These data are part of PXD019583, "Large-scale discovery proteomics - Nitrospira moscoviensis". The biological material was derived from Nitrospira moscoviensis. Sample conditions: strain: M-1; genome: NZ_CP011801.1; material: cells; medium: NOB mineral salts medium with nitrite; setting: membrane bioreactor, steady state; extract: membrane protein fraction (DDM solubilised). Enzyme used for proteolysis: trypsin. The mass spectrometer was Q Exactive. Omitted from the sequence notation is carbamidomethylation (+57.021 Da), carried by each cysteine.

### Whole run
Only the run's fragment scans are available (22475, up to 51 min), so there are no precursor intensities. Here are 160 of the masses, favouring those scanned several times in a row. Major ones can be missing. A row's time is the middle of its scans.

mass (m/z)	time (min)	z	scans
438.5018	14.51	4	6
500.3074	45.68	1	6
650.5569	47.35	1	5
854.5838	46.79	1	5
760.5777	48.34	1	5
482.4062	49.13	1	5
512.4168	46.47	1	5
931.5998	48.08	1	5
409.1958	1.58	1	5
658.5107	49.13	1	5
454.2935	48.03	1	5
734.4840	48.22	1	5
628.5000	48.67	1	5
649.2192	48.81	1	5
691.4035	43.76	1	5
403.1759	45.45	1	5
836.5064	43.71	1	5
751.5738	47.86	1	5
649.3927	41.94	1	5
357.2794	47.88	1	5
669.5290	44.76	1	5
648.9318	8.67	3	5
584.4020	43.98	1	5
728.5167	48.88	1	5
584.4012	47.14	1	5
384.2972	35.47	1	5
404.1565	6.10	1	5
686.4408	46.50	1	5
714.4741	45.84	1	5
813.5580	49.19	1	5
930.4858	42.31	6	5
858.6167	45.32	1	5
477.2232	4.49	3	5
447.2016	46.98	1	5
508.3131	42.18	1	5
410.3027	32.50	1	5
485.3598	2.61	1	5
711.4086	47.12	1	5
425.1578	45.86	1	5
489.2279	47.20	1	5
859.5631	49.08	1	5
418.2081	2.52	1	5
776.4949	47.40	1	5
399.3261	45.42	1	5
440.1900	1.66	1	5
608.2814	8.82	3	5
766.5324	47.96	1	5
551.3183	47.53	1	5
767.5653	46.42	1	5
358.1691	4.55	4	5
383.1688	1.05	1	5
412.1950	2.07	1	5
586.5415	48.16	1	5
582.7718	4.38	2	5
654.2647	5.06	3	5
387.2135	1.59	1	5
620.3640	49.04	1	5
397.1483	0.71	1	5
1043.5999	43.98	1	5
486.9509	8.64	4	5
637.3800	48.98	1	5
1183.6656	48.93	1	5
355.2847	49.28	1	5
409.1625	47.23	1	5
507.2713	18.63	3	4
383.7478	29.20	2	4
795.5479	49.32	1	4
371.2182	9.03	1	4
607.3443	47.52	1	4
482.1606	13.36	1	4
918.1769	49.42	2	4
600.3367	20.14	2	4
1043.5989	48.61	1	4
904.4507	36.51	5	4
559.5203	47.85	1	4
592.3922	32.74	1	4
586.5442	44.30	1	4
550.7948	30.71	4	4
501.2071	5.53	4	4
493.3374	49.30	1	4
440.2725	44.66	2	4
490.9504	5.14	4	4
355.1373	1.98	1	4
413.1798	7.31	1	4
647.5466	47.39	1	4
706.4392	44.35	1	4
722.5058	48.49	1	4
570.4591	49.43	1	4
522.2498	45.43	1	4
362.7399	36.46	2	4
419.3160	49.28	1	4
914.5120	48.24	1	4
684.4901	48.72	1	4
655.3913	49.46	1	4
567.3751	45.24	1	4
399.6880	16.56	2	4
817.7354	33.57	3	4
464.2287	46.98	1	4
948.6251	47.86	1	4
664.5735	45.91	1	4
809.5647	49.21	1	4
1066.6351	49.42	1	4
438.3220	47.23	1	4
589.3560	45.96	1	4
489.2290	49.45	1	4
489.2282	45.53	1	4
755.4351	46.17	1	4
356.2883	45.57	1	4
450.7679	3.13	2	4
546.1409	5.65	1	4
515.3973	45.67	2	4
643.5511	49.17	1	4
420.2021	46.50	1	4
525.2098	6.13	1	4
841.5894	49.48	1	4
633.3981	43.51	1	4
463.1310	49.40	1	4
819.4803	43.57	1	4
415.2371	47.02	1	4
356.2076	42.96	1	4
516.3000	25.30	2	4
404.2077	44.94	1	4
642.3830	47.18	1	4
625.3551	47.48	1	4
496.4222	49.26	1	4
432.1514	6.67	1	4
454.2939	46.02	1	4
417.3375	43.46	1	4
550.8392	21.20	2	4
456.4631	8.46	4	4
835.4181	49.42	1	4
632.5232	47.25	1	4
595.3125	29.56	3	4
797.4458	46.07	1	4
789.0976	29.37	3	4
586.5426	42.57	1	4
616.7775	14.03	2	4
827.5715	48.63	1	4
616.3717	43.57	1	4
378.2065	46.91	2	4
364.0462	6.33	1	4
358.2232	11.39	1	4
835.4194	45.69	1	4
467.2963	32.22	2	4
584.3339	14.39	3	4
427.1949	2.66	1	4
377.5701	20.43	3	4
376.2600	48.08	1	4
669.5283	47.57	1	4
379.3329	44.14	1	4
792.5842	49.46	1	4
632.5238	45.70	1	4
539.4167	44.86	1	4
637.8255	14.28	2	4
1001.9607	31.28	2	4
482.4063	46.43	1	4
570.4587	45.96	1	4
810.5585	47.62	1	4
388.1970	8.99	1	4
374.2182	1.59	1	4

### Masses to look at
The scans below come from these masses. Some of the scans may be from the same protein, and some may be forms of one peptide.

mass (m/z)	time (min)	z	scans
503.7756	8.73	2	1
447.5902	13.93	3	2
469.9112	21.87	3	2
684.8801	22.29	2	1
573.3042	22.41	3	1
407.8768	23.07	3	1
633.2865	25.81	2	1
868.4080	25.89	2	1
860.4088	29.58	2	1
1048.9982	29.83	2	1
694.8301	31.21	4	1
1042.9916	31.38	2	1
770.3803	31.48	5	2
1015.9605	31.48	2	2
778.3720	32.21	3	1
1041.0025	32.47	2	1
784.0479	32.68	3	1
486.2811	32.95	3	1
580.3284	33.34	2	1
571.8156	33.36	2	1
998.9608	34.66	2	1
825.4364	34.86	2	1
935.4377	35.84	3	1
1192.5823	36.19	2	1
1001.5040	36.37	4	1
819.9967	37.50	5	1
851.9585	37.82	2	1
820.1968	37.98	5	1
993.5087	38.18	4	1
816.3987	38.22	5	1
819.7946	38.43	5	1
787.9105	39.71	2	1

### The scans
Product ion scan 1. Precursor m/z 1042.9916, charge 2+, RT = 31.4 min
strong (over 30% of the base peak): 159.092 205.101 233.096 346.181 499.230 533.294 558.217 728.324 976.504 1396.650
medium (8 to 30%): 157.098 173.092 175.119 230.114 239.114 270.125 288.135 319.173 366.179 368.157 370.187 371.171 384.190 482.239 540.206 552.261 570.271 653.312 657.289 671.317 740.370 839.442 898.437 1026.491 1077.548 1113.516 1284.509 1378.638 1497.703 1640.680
Rank 1: AGTWTATPWSGAGLAVHTGED (0.45); AGTWTATPWSGAGIAVHTGED (0.45)
Mass alone cannot separate the I and L versions.
From: Putative Nitrite oxidoreductase, alpha subunit (NITMOv2_4538, A0A0K2GJY5)
Fragment ions (first sequence):
y5: 558.22
y6: 657.29
y7: 728.32
y9: 898.44
y11: 1026.49
y12: 1113.52
y14: 1396.65
y15: 1497.70
b3: 230.11
y5-H2O: 540.21
y14-H2O: 1378.64
b5-H2O: 499.23
b6-H2O: 570.27
b7-H2O: 671.32
int TA: 173.09
int HT: 239.11
int TW-H2O: 270.13
int TW: 288.14
int PWS: 371.17
imm. W: 159.09

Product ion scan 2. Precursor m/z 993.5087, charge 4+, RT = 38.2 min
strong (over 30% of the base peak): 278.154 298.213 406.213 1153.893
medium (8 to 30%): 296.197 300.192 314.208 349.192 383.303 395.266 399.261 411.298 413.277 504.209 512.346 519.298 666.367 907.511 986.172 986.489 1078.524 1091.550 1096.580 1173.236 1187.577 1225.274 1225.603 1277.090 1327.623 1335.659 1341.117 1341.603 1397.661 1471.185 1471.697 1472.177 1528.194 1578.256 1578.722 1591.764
Rank 1: VVVITPEYNPTAYRADYWMPLRPESDGALFLGAMK (0.90)
From: Putative Nitrite oxidoreductase, alpha subunit (NITMOv2_4538, A0A0K2GJY5)
Fragment ions:
y2: 278.15
y3: 349.19
y4: 406.21
y5: 519.30
y6: 666.37
y9: 907.51
y13: 1335.66
y19++: 1091.55
y28+++: 1078.52
y30+++: 1153.89
y31+++: 1187.58
y32+++: 1225.27
b3: 298.21
b4: 411.30
b5: 512.35
a4: 383.30
int VIT-H2O: 296.20
int VIT: 314.21
int VVIT: 413.28
int PEYN: 504.21
y32+++ iso1: 1225.60

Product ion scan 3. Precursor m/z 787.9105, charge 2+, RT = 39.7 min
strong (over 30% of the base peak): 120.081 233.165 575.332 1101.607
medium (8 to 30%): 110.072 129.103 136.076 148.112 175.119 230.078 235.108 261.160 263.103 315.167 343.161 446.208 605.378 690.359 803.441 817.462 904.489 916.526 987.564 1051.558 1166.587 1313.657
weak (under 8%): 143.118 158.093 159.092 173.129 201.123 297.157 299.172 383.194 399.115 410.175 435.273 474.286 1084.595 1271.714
Rank 1: MN(+0.98)GGINALLDTWIR (0.85); MNGGINALLDTWIR at M+1 (0.10)
Deamidation and a 13C precursor both add about 1 Da.
From: Putative Nitrite oxidoreductase, alpha subunit (NITMOv2_4538, A0A0K2GJY5)
Fragment ions (first sequence):
y1: 175.12
y3: 474.29
y4: 575.33
y5: 690.36
y6: 803.44
y7: 916.53
y8: 987.56
y9: 1101.61
y11: 1271.71
y1-NH3: 158.09
int N(+0.98)GG: 230.08
int INA: 299.17
int N(+0.98)GGI: 343.16
imm. W: 159.09

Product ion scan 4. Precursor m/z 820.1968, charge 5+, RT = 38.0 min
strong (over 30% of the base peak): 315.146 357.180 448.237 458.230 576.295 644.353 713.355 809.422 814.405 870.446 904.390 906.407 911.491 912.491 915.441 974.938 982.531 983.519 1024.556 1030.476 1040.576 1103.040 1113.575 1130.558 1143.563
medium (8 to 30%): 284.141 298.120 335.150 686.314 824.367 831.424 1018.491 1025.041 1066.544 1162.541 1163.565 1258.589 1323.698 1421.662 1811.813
Rank 1: LLNGREIDAMPVWQM(+15.99)YLVHFQDYDLDTTHQICR at M+3 (0.90)
From: Putative Nitrite oxidoreductase, alpha subunit (NITMOv2_4538, A0A0K2GJY5)
Fragment ions:
y2: 335.15
y3: 448.24
y4: 576.30
y5: 713.36
y5++: 357.18
y6: 814.41
y7: 915.44
y7++: 458.23
y8: 1030.48
y9: 1143.56
y10: 1258.59
y11: 1421.66
y14: 1811.81
y14++: 906.41
y15++: 974.94
y18++: 1162.54
y19+++: 824.37
b8: 911.49
b9: 982.53
b10: 1113.58
int WQ: 315.15
b8 iso1: 912.49

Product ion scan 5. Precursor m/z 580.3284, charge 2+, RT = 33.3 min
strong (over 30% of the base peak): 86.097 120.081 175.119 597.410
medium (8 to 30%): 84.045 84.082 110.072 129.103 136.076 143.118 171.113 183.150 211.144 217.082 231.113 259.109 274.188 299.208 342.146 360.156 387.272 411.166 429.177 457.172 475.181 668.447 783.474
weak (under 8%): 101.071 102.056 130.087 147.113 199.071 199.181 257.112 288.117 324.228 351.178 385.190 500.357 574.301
Rank 1: QFTDAPILVR (0.99)
From: Putative Nitrite oxidoreductase, alpha subunit (NITMOv2_4538, A0A0K2GJY5)
Fragment ions:
y1: 175.12
y2: 274.19
y3: 387.27
y4: 500.36
y5: 597.41
y5++: 299.21
y6: 668.45
y7: 783.47
b2-NH3: 259.11
b3-NH3: 360.16
b4-NH3: 475.18
a1: 101.07
int PI-CO: 183.15
int TD-H2O: 199.07
int PI: 211.14
int TD: 217.08
int TDA: 288.12
int PIL: 324.23
imm. Q-NH3: 84.05
imm. L/I: 86.10
imm. F: 120.08

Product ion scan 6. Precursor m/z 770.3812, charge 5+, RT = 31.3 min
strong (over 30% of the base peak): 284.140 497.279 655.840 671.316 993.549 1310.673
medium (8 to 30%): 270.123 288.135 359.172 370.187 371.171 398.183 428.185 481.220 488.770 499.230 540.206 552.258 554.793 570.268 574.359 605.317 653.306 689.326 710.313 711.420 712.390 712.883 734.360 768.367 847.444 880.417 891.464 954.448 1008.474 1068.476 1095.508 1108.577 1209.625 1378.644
Rank 1: AGTWTATPWSGAGLAVHTGEDPFNITTDPNAHGKEIK (0.45); AGTWTATPWSGAGIAVHTGEDPFNITTDPNAHGKEIK (0.45)
Mass alone cannot separate the I and L versions.
From: Putative Nitrite oxidoreductase, alpha subunit (NITMOv2_4538, A0A0K2GJY5)
Fragment ions (first sequence):
y5: 574.36
y6: 711.42
y9: 993.55
y9++: 497.28
y10: 1108.58
y10++: 554.79
y11: 1209.63
y11++: 605.32
y12: 1310.67
y12++: 655.84
y16++: 891.46
b7: 689.33
y9-NH3++: 488.77
b4-H2O: 398.18
b5-H2O: 499.23
b6-H2O: 570.27
b7-H2O: 671.32
b8-H2O: 768.37
b9-H2O: 954.45
int TW-H2O: 270.12
int PW: 284.14
int TW: 288.14
int WTA: 359.17
int PWS: 371.17

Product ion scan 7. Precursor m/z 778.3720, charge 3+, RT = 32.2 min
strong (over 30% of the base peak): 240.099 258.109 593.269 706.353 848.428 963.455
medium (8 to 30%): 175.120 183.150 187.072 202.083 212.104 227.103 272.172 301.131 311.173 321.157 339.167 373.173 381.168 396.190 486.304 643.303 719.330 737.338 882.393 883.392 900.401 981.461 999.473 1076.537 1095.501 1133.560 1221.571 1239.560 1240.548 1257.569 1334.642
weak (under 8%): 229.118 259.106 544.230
Rank 1: EQVGWHYVNSGIDAALN(-17.03)GTYR (0.70); other (0.30)
From: Putative Nitrite oxidoreductase, alpha subunit (NITMOv2_4538, A0A0K2GJY5), if the peptide is right
Fragment ions:
y1: 175.12
y5: 593.27
y6: 706.35
y8: 848.43
y9: 963.46
y10: 1076.54
y11: 1133.56
y13: 1334.64
b2: 258.11
b6: 737.34
b7: 900.40
b8: 999.47
b11: 1257.57
y2-NH3: 321.16
b2-H2O: 240.10
b3-H2O: 339.17
b4-H2O: 396.19
b6-H2O: 719.33
b7-H2O: 882.39
b8-H2O: 981.46
b9-H2O: 1095.50
b11-H2O: 1239.56
b11-NH3: 1240.55
int DA: 187.07
int NS: 202.08
int ID: 229.12
int NSG: 259.11
int HY: 301.13
int SGID: 373.17
int GWH: 381.17
int GWHY: 544.23
b7-H2O iso1: 883.39

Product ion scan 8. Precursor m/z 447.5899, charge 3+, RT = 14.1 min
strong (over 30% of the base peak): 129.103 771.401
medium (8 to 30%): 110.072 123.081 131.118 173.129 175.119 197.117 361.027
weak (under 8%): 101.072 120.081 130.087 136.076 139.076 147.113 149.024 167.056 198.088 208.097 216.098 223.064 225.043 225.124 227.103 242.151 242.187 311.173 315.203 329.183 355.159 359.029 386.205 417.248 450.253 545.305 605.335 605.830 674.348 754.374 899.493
Rank 1: IQSLKPEQIER (0.99)
From: Putative Nitrite oxidoreductase, alpha subunit (NITMOv2_4538, A0A0K2GJY5)
Fragment ions:
y1: 175.12
y3: 417.25
y4: 545.31
y5: 674.35
y6: 771.40
y6++: 386.21
y7: 899.49
y7++: 450.25
b2: 242.15
b3: 329.18
y6-NH3: 754.37
y10-H2O++: 605.34
y10-NH3++: 605.83
b2-NH3: 225.12
b3-H2O: 311.17
int PEQ: 355.16
imm. Q: 101.07

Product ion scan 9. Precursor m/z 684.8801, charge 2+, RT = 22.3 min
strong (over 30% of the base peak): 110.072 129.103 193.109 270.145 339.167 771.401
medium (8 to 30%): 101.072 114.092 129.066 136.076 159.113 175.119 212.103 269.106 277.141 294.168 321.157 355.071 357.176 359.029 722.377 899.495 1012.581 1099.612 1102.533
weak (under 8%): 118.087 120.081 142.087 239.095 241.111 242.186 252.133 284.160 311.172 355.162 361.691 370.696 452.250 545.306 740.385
Against scan 8, this peptide measures about 28.00 Da heavier. Shared peaks include that scan's y1, y4, y6 and y7. Shifted by that mass: scan 8's b2 to 270.15, b3 to 357.18.
Rank 1: (+27.99)-IQSLKPEQIER (0.90)
From: Putative Nitrite oxidoreductase, alpha subunit (NITMOv2_4538, A0A0K2GJY5)
Fragment ions:
y1: 175.12
y4: 545.31
y6: 771.40
y7: 899.50
y8: 1012.58
y9: 1099.61
b1: 142.09
b2: 270.15
b3: 357.18
b2-H2O: 252.13
b3-H2O: 339.17
b4-H2O: 452.25
a1: 114.09
int LK: 242.19
int PEQ: 355.16
imm. Q: 101.07

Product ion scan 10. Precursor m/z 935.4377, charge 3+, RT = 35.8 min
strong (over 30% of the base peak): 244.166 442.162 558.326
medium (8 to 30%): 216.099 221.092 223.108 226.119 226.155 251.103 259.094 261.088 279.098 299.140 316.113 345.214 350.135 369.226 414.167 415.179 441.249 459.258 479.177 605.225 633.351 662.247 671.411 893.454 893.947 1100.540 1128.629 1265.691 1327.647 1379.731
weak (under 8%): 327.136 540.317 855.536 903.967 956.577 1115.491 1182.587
Rank 1: (+27.99)-SYYYGEEVGYWNHGDTALIVNTPK (0.90)
From: Putative Nitrite oxidoreductase, alpha subunit (NITMOv2_4538, A0A0K2GJY5)
Fragment ions:
y2: 244.17
y3: 345.21
y4: 459.26
y5: 558.33
y6: 671.41
y8: 855.54
y9: 956.58
y11: 1128.63
y12: 1265.69
y12++: 633.35
y13: 1379.73
y16++: 893.45
y20++: 1100.54
b2: 279.10
b3: 442.16
b4: 605.23
b5: 662.25
y2-H2O: 226.16
y4-H2O: 441.25
y5-H2O: 540.32
b2-H2O: 261.09
a2: 251.10
a3: 414.17
int NT: 216.10
int YG: 221.09
int EE: 259.09
int YY-CO: 299.14
int GEE: 316.11
int YY: 327.14
int YGE: 350.14
int YGEE: 479.18
y16++ iso1: 893.95

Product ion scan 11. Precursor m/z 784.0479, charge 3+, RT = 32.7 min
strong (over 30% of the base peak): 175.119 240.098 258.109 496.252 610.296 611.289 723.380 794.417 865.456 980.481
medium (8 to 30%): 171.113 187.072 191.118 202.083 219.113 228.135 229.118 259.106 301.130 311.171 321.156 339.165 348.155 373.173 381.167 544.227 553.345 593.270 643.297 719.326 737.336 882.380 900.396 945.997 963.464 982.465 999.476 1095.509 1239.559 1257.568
Rank 1: EQVGWHYVNSGIDAALNGTYR (0.99)
From: Putative Nitrite oxidoreductase, alpha subunit (NITMOv2_4538, A0A0K2GJY5)
Fragment ions:
y1: 175.12
y4: 496.25
y5: 610.30
y6: 723.38
y7: 794.42
y8: 865.46
y9: 980.48
b2: 258.11
b6: 737.34
b7: 900.40
b8: 999.48
b11: 1257.57
y2-NH3: 321.16
y5-NH3: 593.27
b2-H2O: 240.10
b3-H2O: 339.17
b6-H2O: 719.33
b9-H2O: 1095.51
b11-H2O: 1239.56
int GI: 171.11
int DA: 187.07
int NS: 202.08
int QV: 228.14
int ID: 229.12
int NSG: 259.11
int HY: 301.13
int SGID: 373.17
int GWH: 381.17
int GWHY: 544.23

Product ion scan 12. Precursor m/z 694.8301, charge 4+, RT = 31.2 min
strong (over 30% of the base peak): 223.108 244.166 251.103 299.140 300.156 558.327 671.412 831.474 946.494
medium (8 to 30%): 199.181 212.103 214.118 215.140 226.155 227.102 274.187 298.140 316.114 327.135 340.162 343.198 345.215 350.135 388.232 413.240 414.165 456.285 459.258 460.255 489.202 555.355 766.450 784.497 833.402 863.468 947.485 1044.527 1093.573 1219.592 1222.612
Compared with scan 10, this peptide measures about 28.00 Da lighter. Shared peaks include scan 10's y2, y3, y4, y5 and y6. Moved by the same mass: that scan's b2 to 251.10, b3 to 414.17.
Rank 1: SYYYGEEVGYWNHGDTALIVNTPK (0.90)
From: Putative Nitrite oxidoreductase, alpha subunit (NITMOv2_4538, A0A0K2GJY5)
Fragment ions:
y2: 244.17
y3: 345.22
y4: 459.26
y5: 558.33
y6: 671.41
y7: 784.50
b2: 251.10
b3: 414.17
y2-H2O: 226.16
a2: 223.11
int GEE: 316.11
int YGE: 350.14

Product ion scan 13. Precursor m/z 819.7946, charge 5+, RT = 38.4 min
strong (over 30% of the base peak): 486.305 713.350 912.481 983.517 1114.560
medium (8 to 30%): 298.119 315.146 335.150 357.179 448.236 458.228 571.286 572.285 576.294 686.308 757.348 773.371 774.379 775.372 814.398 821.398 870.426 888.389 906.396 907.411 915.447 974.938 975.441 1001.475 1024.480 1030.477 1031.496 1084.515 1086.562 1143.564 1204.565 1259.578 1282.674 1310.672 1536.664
Rank 1: LLN(+0.98)GREIDAMPVWQM(+15.99)YLVHFQDYDLDTTHQICR (0.85); other (0.15)
From: Putative Nitrite oxidoreductase, alpha subunit (NITMOv2_4538, A0A0K2GJY5)
Fragment ions:
y2: 335.15
y3: 448.24
y4: 576.29
y5: 713.35
y5++: 357.18
y6: 814.40
y7: 915.45
y7++: 458.23
y8: 1030.48
y9: 1143.56
y9++: 572.29
y12: 1536.66
y14++: 906.40
y15++: 974.94
y16++: 1024.48
y18+++: 775.37
b8: 912.48
b9: 983.52
b10: 1114.56
b12: 1310.67
a10: 1086.56
int WQ: 315.15
y15++ iso1: 975.44

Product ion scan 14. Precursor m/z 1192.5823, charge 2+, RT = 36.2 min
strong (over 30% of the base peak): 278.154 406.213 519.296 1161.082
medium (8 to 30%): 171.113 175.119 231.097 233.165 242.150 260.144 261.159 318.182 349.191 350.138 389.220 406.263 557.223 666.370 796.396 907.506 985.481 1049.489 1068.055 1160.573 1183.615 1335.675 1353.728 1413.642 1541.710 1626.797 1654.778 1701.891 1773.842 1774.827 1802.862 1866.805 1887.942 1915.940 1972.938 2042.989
Against scan 2, the neutral mass is about 1586.86 Da lighter. The peaks in common include that scan's y2, y3, y4, y5, y6, y9 and y13.
Rank 1: ADYWM(+15.99)PLRPESDGALFLGAMK (0.90)
From: Putative Nitrite oxidoreductase, alpha subunit (NITMOv2_4538, A0A0K2GJY5)
Fragment ions:
y2: 278.15
y3: 349.19
y4: 406.21
y5: 519.30
y6: 666.37
y9: 907.51
y13: 1335.68
y16: 1701.89
b3: 350.14
b8: 1049.49
y2-H2O: 260.14
b12-CH4SO: 1413.64
b14-CH4SO: 1541.71
parent-CH4SO++: 1160.57
int LG: 171.11
int LF-CO: 233.17
int GAL: 242.15
int LF: 261.16
int FLG: 318.18
int GALF: 389.22
int PESDGA: 557.22
parent-CH4SO++ iso1: 1161.08

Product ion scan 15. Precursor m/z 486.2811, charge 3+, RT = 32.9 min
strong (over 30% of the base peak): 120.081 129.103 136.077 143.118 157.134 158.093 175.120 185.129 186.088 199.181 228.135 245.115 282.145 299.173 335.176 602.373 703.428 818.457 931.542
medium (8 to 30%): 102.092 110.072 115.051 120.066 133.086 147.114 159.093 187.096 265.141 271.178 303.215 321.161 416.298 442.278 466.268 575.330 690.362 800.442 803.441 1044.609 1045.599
Rank 1: GGINALLDTWIRK (0.99)
From: Putative Nitrite oxidoreductase, alpha subunit (NITMOv2_4538, A0A0K2GJY5)
Fragment ions:
y1: 147.11
y2: 303.22
y3: 416.30
y4: 602.37
y5: 703.43
y6: 818.46
y7: 931.54
y7++: 466.27
b2: 115.05
b3: 228.14
y1-H2O: 129.10
y6-H2O: 800.44
int INA: 299.17
imm. W: 159.09

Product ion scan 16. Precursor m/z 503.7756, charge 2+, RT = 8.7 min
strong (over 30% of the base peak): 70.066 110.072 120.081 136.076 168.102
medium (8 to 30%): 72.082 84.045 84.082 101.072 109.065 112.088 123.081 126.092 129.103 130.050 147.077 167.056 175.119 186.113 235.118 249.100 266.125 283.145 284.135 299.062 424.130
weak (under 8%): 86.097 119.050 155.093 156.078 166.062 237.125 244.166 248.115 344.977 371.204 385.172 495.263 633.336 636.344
Rank 1: not identified

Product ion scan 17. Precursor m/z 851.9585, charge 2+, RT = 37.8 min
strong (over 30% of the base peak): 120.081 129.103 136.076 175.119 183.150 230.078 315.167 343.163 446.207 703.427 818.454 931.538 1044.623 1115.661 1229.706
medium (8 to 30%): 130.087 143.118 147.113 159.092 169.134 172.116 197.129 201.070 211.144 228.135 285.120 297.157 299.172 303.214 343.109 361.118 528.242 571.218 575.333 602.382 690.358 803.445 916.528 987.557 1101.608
Relative to scan 3, the neutral mass is about 128.10 Da heavier. Shifted by that mass: scan 3's y1 to 303.21 (y2 here), y3 to 602.38 (y4 here), y4 to 703.43 (y5 here), y5 to 818.45 (y6 here), y6 to 931.54 (y7 here).
Rank 1: MN(+0.98)GGINALLDTWIRK (0.95)
From: Putative Nitrite oxidoreductase, alpha subunit (NITMOv2_4538, A0A0K2GJY5)
Fragment ions:
y1: 147.11
y2: 303.21
y4: 602.38
y5: 703.43
y6: 818.45
y7: 931.54
y8: 1044.62
y9: 1115.66
y10: 1229.71
b4: 361.12
y1-H2O: 129.10
y1-NH3: 130.09
b4-H2O: 343.11
b6-NH3: 571.22
int IN: 228.14
int N(+0.98)GG: 230.08
int INA: 299.17
int N(+0.98)GGI: 343.16
imm. W: 159.09

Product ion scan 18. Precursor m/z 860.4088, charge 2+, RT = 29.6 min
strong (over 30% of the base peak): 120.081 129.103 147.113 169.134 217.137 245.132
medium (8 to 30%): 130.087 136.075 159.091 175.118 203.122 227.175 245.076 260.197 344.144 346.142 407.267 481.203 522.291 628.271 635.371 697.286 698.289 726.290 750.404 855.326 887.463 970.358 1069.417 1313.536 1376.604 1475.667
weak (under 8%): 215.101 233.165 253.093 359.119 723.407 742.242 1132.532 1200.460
Rank 1: IMVDENMHDIDFLK (0.99)
From: Putative Nitrite oxidoreductase, alpha subunit (NITMOv2_4538, A0A0K2GJY5)
Fragment ions:
y1: 147.11
y2: 260.20
y3: 407.27
y4: 522.29
y5: 635.37
y6: 750.40
y7: 887.46
y9: 1132.53
y11: 1376.60
y12: 1475.67
b2: 245.13
b11: 1313.54
y1-H2O: 129.10
y1-NH3: 130.09
a2: 217.14
int VD: 215.10
int DE: 245.08
int HD: 253.09
int VDE: 344.14
int MVD: 346.14
int DEN: 359.12
int HDID: 481.20
imm. F: 120.08

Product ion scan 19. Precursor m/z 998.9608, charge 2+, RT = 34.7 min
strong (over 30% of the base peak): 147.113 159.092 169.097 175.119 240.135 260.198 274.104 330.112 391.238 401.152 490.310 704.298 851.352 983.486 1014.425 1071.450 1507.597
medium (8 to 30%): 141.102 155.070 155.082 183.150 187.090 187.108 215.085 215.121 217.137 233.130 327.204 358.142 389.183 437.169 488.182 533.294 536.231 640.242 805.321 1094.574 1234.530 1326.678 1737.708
Rank 1: M(+15.99)LD(-18.01)ASSTFYGYSADVMLK (0.85); other (0.15)
From: Putative Nitrite oxidoreductase, alpha subunit (NITMOv2_4538, A0A0K2GJY5)
Fragment ions:
y1: 147.11
y2: 260.20
y3: 391.24
y4: 490.31
y9: 983.49
b3: 358.14
b7: 704.30
b8: 851.35
b9: 1014.43
b10: 1071.45
b11: 1234.53
b14: 1507.60
b16: 1737.71
a2: 233.13
int SAD: 274.10
int YSAD: 437.17

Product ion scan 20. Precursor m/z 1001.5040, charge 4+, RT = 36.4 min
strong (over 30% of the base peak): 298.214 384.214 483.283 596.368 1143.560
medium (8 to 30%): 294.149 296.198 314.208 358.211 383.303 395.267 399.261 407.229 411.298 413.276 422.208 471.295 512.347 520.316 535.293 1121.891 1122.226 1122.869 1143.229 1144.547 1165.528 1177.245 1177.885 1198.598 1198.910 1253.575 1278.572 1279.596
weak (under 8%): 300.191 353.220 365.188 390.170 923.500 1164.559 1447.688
Relative to scan 2, this peptide measures about 31.98 Da heavier. The peaks in common include that scan's b3, b4 and b5. Shifted by that mass, divided by the ion's charge: that scan's y30+++ to 1164.56.
Rank 1: VVVITPEYNPTAYRADYWM(+15.99)PLRPESDGALFLGAM(+15.99)K (0.80); VVVITPEYNPTAYRADYWMPLRPESDGSLFLGAM(+15.99)K (0.10)
Different peptides fit this precursor.
From: Putative Nitrite oxidoreductase, alpha subunit (NITMOv2_4538, A0A0K2GJY5), if the peptide is right
Fragment ions (first sequence):
y2: 294.15
y3: 365.19
y4: 422.21
y5: 535.29
y9: 923.50
y30+++: 1164.56
b3: 298.21
b4: 411.30
b5: 512.35
b19++: 1143.56
y4-CH4SO: 358.21
y5-CH4SO: 471.30
a4: 383.30
int VIT-H2O: 296.20
int VIT: 314.21
int PEY: 390.17
int VVIT: 413.28

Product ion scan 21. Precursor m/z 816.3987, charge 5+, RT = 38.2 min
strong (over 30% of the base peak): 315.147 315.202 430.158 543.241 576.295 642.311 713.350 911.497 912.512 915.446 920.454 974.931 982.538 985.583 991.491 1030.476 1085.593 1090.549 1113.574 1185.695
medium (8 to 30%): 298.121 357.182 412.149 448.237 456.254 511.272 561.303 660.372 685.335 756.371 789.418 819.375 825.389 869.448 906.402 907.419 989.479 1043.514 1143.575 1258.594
Compared with scan 13, this peptide measures about 16.98 Da lighter. Shared peaks include that scan's y4, y5, y5++, y7, y8, y9, y14++ and y15++.
Rank 1: LLNGREIDAMPVWQMYLVHFQDYDLDTTHQICR (0.90)
From: Putative Nitrite oxidoreductase, alpha subunit (NITMOv2_4538, A0A0K2GJY5)
Fragment ions:
y3: 448.24
y4: 576.30
y5: 713.35
y5++: 357.18
y7: 915.45
y8: 1030.48
y9: 1143.58
y10: 1258.59
y14++: 906.40
y15++: 974.93
b8: 911.50
b8++: 456.25
b9: 982.54
b10: 1113.57
int WQ: 315.15
int PVWQ: 511.27
int PVWQM: 642.31

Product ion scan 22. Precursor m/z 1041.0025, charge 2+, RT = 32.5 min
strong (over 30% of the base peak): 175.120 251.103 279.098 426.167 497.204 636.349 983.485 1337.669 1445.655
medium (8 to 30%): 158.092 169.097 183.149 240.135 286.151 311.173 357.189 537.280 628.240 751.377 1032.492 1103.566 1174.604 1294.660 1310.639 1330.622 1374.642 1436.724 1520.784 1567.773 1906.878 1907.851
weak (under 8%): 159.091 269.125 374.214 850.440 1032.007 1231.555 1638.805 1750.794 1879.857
Rank 1: DYFAMVYANRVDVYAQR (0.99)
From: Putative Nitrite oxidoreductase, alpha subunit (NITMOv2_4538, A0A0K2GJY5)
Fragment ions:
y1: 175.12
y3: 374.21
y4: 537.28
y5: 636.35
y6: 751.38
y7: 850.44
y16++: 983.49
b2: 279.10
b3: 426.17
b4: 497.20
b5: 628.24
b10: 1231.56
b11: 1330.62
b12: 1445.66
b16: 1906.88
y1-NH3: 158.09
y2-NH3: 286.15
y3-NH3: 357.19
y9-NH3: 1103.57
y10-NH3: 1174.60
y11-NH3: 1337.67
y12-NH3: 1436.72
y13-NH3: 1567.77
y14-NH3: 1638.81
a2: 251.10
parent-H2O++: 1032.01
parent-NH3++: 1032.49

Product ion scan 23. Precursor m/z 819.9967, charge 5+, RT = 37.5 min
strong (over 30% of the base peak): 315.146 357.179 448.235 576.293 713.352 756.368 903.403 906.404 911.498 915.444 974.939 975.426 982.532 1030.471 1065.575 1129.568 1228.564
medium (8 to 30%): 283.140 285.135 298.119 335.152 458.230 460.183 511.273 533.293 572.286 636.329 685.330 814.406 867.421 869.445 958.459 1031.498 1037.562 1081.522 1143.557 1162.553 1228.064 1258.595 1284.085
Rank 1: LLNGREIDAM(+15.99)PVWQMYLVHFQDYDLDTTHQICR at M+2 (0.95)
From: Putative Nitrite oxidoreductase, alpha subunit (NITMOv2_4538, A0A0K2GJY5)
Fragment ions:
y2: 335.15
y3: 448.24
y4: 576.29
y5: 713.35
y5++: 357.18
y6: 814.41
y7: 915.44
y7++: 458.23
y8: 1030.47
y9: 1143.56
y9++: 572.29
y10: 1258.60
y14++: 906.40
y15++: 974.94
y18++: 1162.55
y19++: 1228.06
b8: 911.50
b9: 982.53
b10: 1129.57
b10-CH4SO: 1065.58
b16-H2O++: 958.46
int HF: 285.14
int WQ: 315.15
y19++ iso1: 1228.56

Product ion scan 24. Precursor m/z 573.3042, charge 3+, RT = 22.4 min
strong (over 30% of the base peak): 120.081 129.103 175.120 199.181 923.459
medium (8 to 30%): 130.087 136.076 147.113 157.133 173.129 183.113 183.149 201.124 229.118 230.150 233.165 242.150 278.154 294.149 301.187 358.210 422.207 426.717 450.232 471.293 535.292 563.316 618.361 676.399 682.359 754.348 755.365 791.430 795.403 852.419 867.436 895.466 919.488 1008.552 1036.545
Rank 1: PLRPESDGALFLGAM(+15.99)K (0.99)
From: Putative Nitrite oxidoreductase, alpha subunit (NITMOv2_4538, A0A0K2GJY5)
Fragment ions:
y1: 147.11
y2: 294.15
y4: 422.21
y5: 535.29
y6: 682.36
b7: 795.40
b8: 852.42
b8++: 426.72
b9: 923.46
b10: 1036.55
y1-H2O: 129.10
y1-NH3: 130.09
y2-CH4SO: 230.15
y3-CH4SO: 301.19
y4-CH4SO: 358.21
y5-CH4SO: 471.29
y6-CH4SO: 618.36
b3-H2O++: 175.12
a2: 183.15
a9: 895.47
a10: 1008.55
int GAL: 242.15
imm. F: 120.08

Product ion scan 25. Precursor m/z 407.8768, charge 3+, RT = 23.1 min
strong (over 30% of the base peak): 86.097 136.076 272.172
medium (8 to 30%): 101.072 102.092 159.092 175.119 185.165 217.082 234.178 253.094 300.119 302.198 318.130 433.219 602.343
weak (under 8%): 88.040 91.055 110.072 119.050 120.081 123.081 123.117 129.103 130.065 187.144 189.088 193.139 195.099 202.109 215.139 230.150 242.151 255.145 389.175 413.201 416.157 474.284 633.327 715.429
Rank 1: TDTLQYLDPR (0.90)
From: Putative Nitrite oxidoreductase, alpha subunit (NITMOv2_4538, A0A0K2GJY5)
Fragment ions:
y1: 175.12
y2: 272.17
b2: 217.08
b3: 318.13
y2-NH3: 255.15
b3-H2O: 300.12
b4-H2O: 413.20
a2: 189.09
int TL-CO: 187.14
int TL: 215.14
int LQ: 242.15
imm. L/I: 86.10
imm. D: 88.04
imm. Q: 101.07
imm. Y: 136.08

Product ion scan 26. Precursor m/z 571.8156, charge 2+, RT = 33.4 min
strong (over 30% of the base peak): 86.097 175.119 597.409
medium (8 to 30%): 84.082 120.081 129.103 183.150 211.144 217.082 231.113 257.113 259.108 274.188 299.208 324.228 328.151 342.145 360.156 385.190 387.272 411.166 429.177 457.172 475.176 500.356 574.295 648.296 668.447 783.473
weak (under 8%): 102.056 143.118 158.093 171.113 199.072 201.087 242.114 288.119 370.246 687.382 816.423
Compared with scan 5, this peptide measures about 17.03 Da lighter. Recurring here: that scan's y1, y2, y3, y4, y5, y5++, y6 and y7.
Rank 1: (-17.03)-QFTDAPILVR (0.99)
From: Putative Nitrite oxidoreductase, alpha subunit (NITMOv2_4538, A0A0K2GJY5)
Fragment ions:
y1: 175.12
y2: 274.19
y3: 387.27
y4: 500.36
y5: 597.41
y5++: 299.21
y6: 668.45
y7: 783.47
b2: 259.11
b3: 360.16
y1-NH3: 158.09
y3-NH3: 370.25
b3-H2O: 342.15
b4-H2O: 457.17
a2: 231.11
int PI-CO: 183.15
int TD-H2O: 199.07
int PI: 211.14
int TD: 217.08
int TDA: 288.12
int PIL: 324.23
imm. L/I: 86.10
imm. F: 120.08

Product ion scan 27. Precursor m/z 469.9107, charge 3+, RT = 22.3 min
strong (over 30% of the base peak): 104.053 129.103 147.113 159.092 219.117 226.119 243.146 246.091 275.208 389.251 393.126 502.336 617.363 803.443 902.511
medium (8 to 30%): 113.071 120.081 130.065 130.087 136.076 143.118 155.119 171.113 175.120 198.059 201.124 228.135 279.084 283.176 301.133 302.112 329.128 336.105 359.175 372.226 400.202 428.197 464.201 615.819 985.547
Rank 1: LGGMM(+15.99)VWDLNKK (0.90); LGGM(+15.99)MVWDLNKK (0.10)
Same sequence; the site is what is uncertain.
From: Putative Nitrite oxidoreductase, alpha subunit (NITMOv2_4538, A0A0K2GJY5)
Fragment ions (first sequence):
y1: 147.11
y2: 275.21
y3: 389.25
y4: 502.34
y5: 617.36
y6: 803.44
y7: 902.51
b2: 171.11
b3: 228.14
b4: 359.18
y1-H2O: 129.10
y1-NH3: 130.09
y3-NH3: 372.23
y8-CH4SO: 985.55
a2: 143.12
int NK: 243.15
int GGM: 246.09
int MM(+15.99): 279.08
int WD: 302.11
int GMM(+15.99): 336.11
int GGMM(+15.99): 393.13
imm. M: 104.05
imm. W: 159.09

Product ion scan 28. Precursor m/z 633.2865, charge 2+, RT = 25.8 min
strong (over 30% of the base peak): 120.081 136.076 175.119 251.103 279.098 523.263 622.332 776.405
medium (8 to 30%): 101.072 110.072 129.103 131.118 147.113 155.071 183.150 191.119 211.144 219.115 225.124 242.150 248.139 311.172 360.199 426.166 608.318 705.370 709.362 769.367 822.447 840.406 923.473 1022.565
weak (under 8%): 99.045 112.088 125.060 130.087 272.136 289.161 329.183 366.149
Relative to scan 22, this peptide measures about 815.43 Da lighter. The peaks in common include scan 22's b2, b3 and y1.
Rank 1: DYFAM(+15.99)VYANR (0.99)
From: Putative Nitrite oxidoreductase, alpha subunit (NITMOv2_4538, A0A0K2GJY5)
Fragment ions:
y1: 175.12
y2: 289.16
y3: 360.20
y4: 523.26
y5: 622.33
y6: 769.37
y7: 840.41
b2: 279.10
b3: 426.17
y2-NH3: 272.14
y6-CH4SO: 705.37
y7-CH4SO: 776.41
y8-CH4SO: 923.47
a2: 251.10
int FA-CO: 191.12
int FA: 219.12
int FAM(+15.99): 366.15
imm. R-NH3: 112.09
imm. F: 120.08
imm. Y: 136.08

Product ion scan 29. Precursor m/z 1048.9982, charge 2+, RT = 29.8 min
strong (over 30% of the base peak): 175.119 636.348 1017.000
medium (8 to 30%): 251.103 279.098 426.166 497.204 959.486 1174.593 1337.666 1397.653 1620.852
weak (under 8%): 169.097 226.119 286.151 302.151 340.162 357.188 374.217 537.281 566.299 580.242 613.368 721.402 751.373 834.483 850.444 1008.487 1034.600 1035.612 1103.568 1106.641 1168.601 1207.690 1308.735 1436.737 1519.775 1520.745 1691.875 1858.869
Against scan 22, the neutral mass is about 15.99 Da heavier. Recurring here: scan 22's b3, b4, y1, y3, y4, y5, y6 and y7.
Rank 1: DYFAM(+15.99)VYANRVDVYAQR (0.99)
From: Putative Nitrite oxidoreductase, alpha subunit (NITMOv2_4538, A0A0K2GJY5)
Fragment ions:
y1: 175.12
y3: 374.22
y4: 537.28
y5: 636.35
y6: 751.37
y7: 850.44
b2: 279.10
b3: 426.17
b4: 497.20
y2-NH3: 286.15
y3-NH3: 357.19
y9-NH3: 1103.57
y10-NH3: 1174.59
y11-NH3: 1337.67
y12-NH3: 1436.74
b5-CH4SO: 580.24
b12-CH4SO: 1397.65
b16-CH4SO: 1858.87
a2: 251.10
parent-CH4SO++: 1017.00

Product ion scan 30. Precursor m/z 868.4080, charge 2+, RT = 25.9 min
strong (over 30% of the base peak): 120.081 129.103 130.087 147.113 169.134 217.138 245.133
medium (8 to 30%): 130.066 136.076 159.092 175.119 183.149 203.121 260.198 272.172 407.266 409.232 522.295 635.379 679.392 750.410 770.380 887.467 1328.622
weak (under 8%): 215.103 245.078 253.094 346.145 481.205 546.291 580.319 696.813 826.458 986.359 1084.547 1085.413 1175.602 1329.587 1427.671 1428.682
Against scan 18, this peptide measures about 16.00 Da heavier. Recurring here: that scan's b2, y1, y2, y3, y4, y5, y6 and y7.
Rank 1: IMVDENM(+15.99)HDIDFLK (0.99)
From: Putative Nitrite oxidoreductase, alpha subunit (NITMOv2_4538, A0A0K2GJY5)
Fragment ions:
y1: 147.11
y2: 260.20
y3: 407.27
y4: 522.30
y5: 635.38
y6: 750.41
y7: 887.47
y11++: 696.81
b2: 245.13
y1-H2O: 129.10
y1-NH3: 130.09
y9-CH4SO: 1084.55
y11-CH4SO: 1328.62
a2: 217.14
int VD: 215.10
int DE: 245.08
int HD: 253.09
int MVD: 346.15
int HDID: 481.21
imm. F: 120.08

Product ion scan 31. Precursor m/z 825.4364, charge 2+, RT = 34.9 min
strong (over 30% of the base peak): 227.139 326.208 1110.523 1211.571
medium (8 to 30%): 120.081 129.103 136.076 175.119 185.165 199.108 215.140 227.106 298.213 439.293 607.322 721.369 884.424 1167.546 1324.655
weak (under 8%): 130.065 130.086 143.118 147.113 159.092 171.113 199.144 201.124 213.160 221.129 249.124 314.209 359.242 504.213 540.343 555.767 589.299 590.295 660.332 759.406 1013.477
Rank 1: (+27.99)-VVVITPEYNPTAYR (0.85); other (0.15)
From: Putative Nitrite oxidoreductase, alpha subunit (NITMOv2_4538, A0A0K2GJY5)
Fragment ions:
y1: 175.12
y5: 607.32
y6: 721.37
y7: 884.42
y8: 1013.48
y9: 1110.52
y9++: 555.77
y10: 1211.57
y11: 1324.66
b2: 227.14
b3: 326.21
b4: 439.29
b5: 540.34
y5-NH3: 590.30
a2: 199.14
a3: 298.21
int TP-CO: 171.11
int VI-CO: 185.17
int TP: 199.11
int VI: 213.16
int IT: 215.14
int VIT: 314.21
int PEYN: 504.21
imm. Y: 136.08

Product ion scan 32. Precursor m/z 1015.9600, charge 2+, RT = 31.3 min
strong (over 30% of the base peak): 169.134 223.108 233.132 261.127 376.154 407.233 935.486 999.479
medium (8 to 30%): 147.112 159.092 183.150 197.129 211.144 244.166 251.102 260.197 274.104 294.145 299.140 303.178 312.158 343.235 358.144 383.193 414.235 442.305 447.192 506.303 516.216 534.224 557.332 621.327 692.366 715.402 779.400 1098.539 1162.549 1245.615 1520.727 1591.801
Rank 1: M(+15.99)LDASSTFYGYSADVM(+15.99)LK (0.99)
From: Putative Nitrite oxidoreductase, alpha subunit (NITMOv2_4538, A0A0K2GJY5)
Fragment ions:
y1: 147.11
y2: 260.20
y3: 407.23
y4: 506.30
y5: 621.33
y6: 692.37
y7: 779.40
y9: 999.48
y10: 1162.55
b2: 261.13
b3: 376.15
b4: 447.19
b5: 534.22
y3-CH4SO: 343.24
y4-CH4SO: 442.31
y5-CH4SO: 557.33
y7-CH4SO: 715.40
y9-CH4SO: 935.49
y11-CH4SO: 1245.62
y14-CH4SO: 1520.73
b2-CH4SO: 197.13
b3-CH4SO: 312.16
b3-H2O: 358.14
b4-CH4SO: 383.19
b5-H2O: 516.22
a2: 233.13
int YS-CO: 223.11
int YS: 251.10
int DAS: 274.10

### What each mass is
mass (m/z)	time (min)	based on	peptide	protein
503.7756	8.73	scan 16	unassigned	-
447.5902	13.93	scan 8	IQSLKPEQIER	Putative Nitrite oxidoreductase, alpha subunit (A0A0K2GJY5)
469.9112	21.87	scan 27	LGGMM(+15.99)VWDLNKK (site uncertain)	Putative Nitrite oxidoreductase, alpha subunit (A0A0K2GJY5)
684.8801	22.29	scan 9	(+27.99)-IQSLKPEQIER	Putative Nitrite oxidoreductase, alpha subunit (A0A0K2GJY5)
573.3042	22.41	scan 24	PLRPESDGALFLGAM(+15.99)K	Putative Nitrite oxidoreductase, alpha subunit (A0A0K2GJY5)
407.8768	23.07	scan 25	TDTLQYLDPR	Putative Nitrite oxidoreductase, alpha subunit (A0A0K2GJY5)
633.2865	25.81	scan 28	DYFAM(+15.99)VYANR	Putative Nitrite oxidoreductase, alpha subunit (A0A0K2GJY5)
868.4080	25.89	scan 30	IMVDENM(+15.99)HDIDFLK	Putative Nitrite oxidoreductase, alpha subunit (A0A0K2GJY5)
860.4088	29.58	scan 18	IMVDENMHDIDFLK	Putative Nitrite oxidoreductase, alpha subunit (A0A0K2GJY5)
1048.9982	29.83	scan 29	DYFAM(+15.99)VYANRVDVYAQR	Putative Nitrite oxidoreductase, alpha subunit (A0A0K2GJY5)
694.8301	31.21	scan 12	SYYYGEEVGYWNHGDTALIVNTPK	Putative Nitrite oxidoreductase, alpha subunit (A0A0K2GJY5)
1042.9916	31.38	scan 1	AGTWTATPWSGAGLAVHTGED (I or L uncertain)	Putative Nitrite oxidoreductase, alpha subunit (A0A0K2GJY5)
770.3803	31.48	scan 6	AGTWTATPWSGAGLAVHTGEDPFNITTDPNAHGKEIK (I or L uncertain)	Putative Nitrite oxidoreductase, alpha subunit (A0A0K2GJY5)
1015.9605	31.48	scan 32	M(+15.99)LDASSTFYGYSADVM(+15.99)LK	Putative Nitrite oxidoreductase, alpha subunit (A0A0K2GJY5)
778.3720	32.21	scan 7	EQVGWHYVNSGIDAALN(-17.03)GTYR (uncertain)	Putative Nitrite oxidoreductase, alpha subunit (A0A0K2GJY5), if the peptide is right
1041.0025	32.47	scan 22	DYFAMVYANRVDVYAQR	Putative Nitrite oxidoreductase, alpha subunit (A0A0K2GJY5)
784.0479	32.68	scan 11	EQVGWHYVNSGIDAALNGTYR	Putative Nitrite oxidoreductase, alpha subunit (A0A0K2GJY5)
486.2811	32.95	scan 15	GGINALLDTWIRK	Putative Nitrite oxidoreductase, alpha subunit (A0A0K2GJY5)
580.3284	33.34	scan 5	QFTDAPILVR	Putative Nitrite oxidoreductase, alpha subunit (A0A0K2GJY5)
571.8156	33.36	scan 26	(-17.03)-QFTDAPILVR	Putative Nitrite oxidoreductase, alpha subunit (A0A0K2GJY5)
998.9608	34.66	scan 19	M(+15.99)LD(-18.01)ASSTFYGYSADVMLK	Putative Nitrite oxidoreductase, alpha subunit (A0A0K2GJY5)
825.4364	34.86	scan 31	(+27.99)-VVVITPEYNPTAYR	Putative Nitrite oxidoreductase, alpha subunit (A0A0K2GJY5)
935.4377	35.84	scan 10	(+27.99)-SYYYGEEVGYWNHGDTALIVNTPK	Putative Nitrite oxidoreductase, alpha subunit (A0A0K2GJY5)
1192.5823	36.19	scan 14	ADYWM(+15.99)PLRPESDGALFLGAMK	Putative Nitrite oxidoreductase, alpha subunit (A0A0K2GJY5)
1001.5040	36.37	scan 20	VVVITPEYNPTAYRADYWM(+15.99)PLRPESDGALFLGAM(+15.99)K (uncertain)	Putative Nitrite oxidoreductase, alpha subunit (A0A0K2GJY5), if the peptide is right
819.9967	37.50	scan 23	LLNGREIDAM(+15.99)PVWQMYLVHFQDYDLDTTHQICR at M+2	Putative Nitrite oxidoreductase, alpha subunit (A0A0K2GJY5)
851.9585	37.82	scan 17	MN(+0.98)GGINALLDTWIRK	Putative Nitrite oxidoreductase, alpha subunit (A0A0K2GJY5)
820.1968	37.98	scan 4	LLNGREIDAMPVWQM(+15.99)YLVHFQDYDLDTTHQICR at M+3	Putative Nitrite oxidoreductase, alpha subunit (A0A0K2GJY5)
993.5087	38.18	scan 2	VVVITPEYNPTAYRADYWMPLRPESDGALFLGAMK	Putative Nitrite oxidoreductase, alpha subunit (A0A0K2GJY5)
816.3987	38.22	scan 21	LLNGREIDAMPVWQMYLVHFQDYDLDTTHQICR	Putative Nitrite oxidoreductase, alpha subunit (A0A0K2GJY5)
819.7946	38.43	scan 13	LLN(+0.98)GREIDAMPVWQM(+15.99)YLVHFQDYDLDTTHQICR	Putative Nitrite oxidoreductase, alpha subunit (A0A0K2GJY5)
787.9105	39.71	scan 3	MN(+0.98)GGINALLDTWIR	Putative Nitrite oxidoreductase, alpha subunit (A0A0K2GJY5)

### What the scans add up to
- Scans 1, 2, 3, 4, 5, 6, 8, 9, 10, 11, 12, 13, 14, 15, 17, 18, 19, 21, 22, 23, 24, 25, 26, 27, 28, 29, 30, 31 and 32: 20 peptides of Putative Nitrite oxidoreductase, alpha subunit (NITMOv2_4538, A0A0K2GJY5). These scans cover residues 242-256, 331-399, 418-440, 448-468, 471-503, 569-605, 608-631 and 756-790 of its 1145 residues. Scans 7 and 20 may belong here too.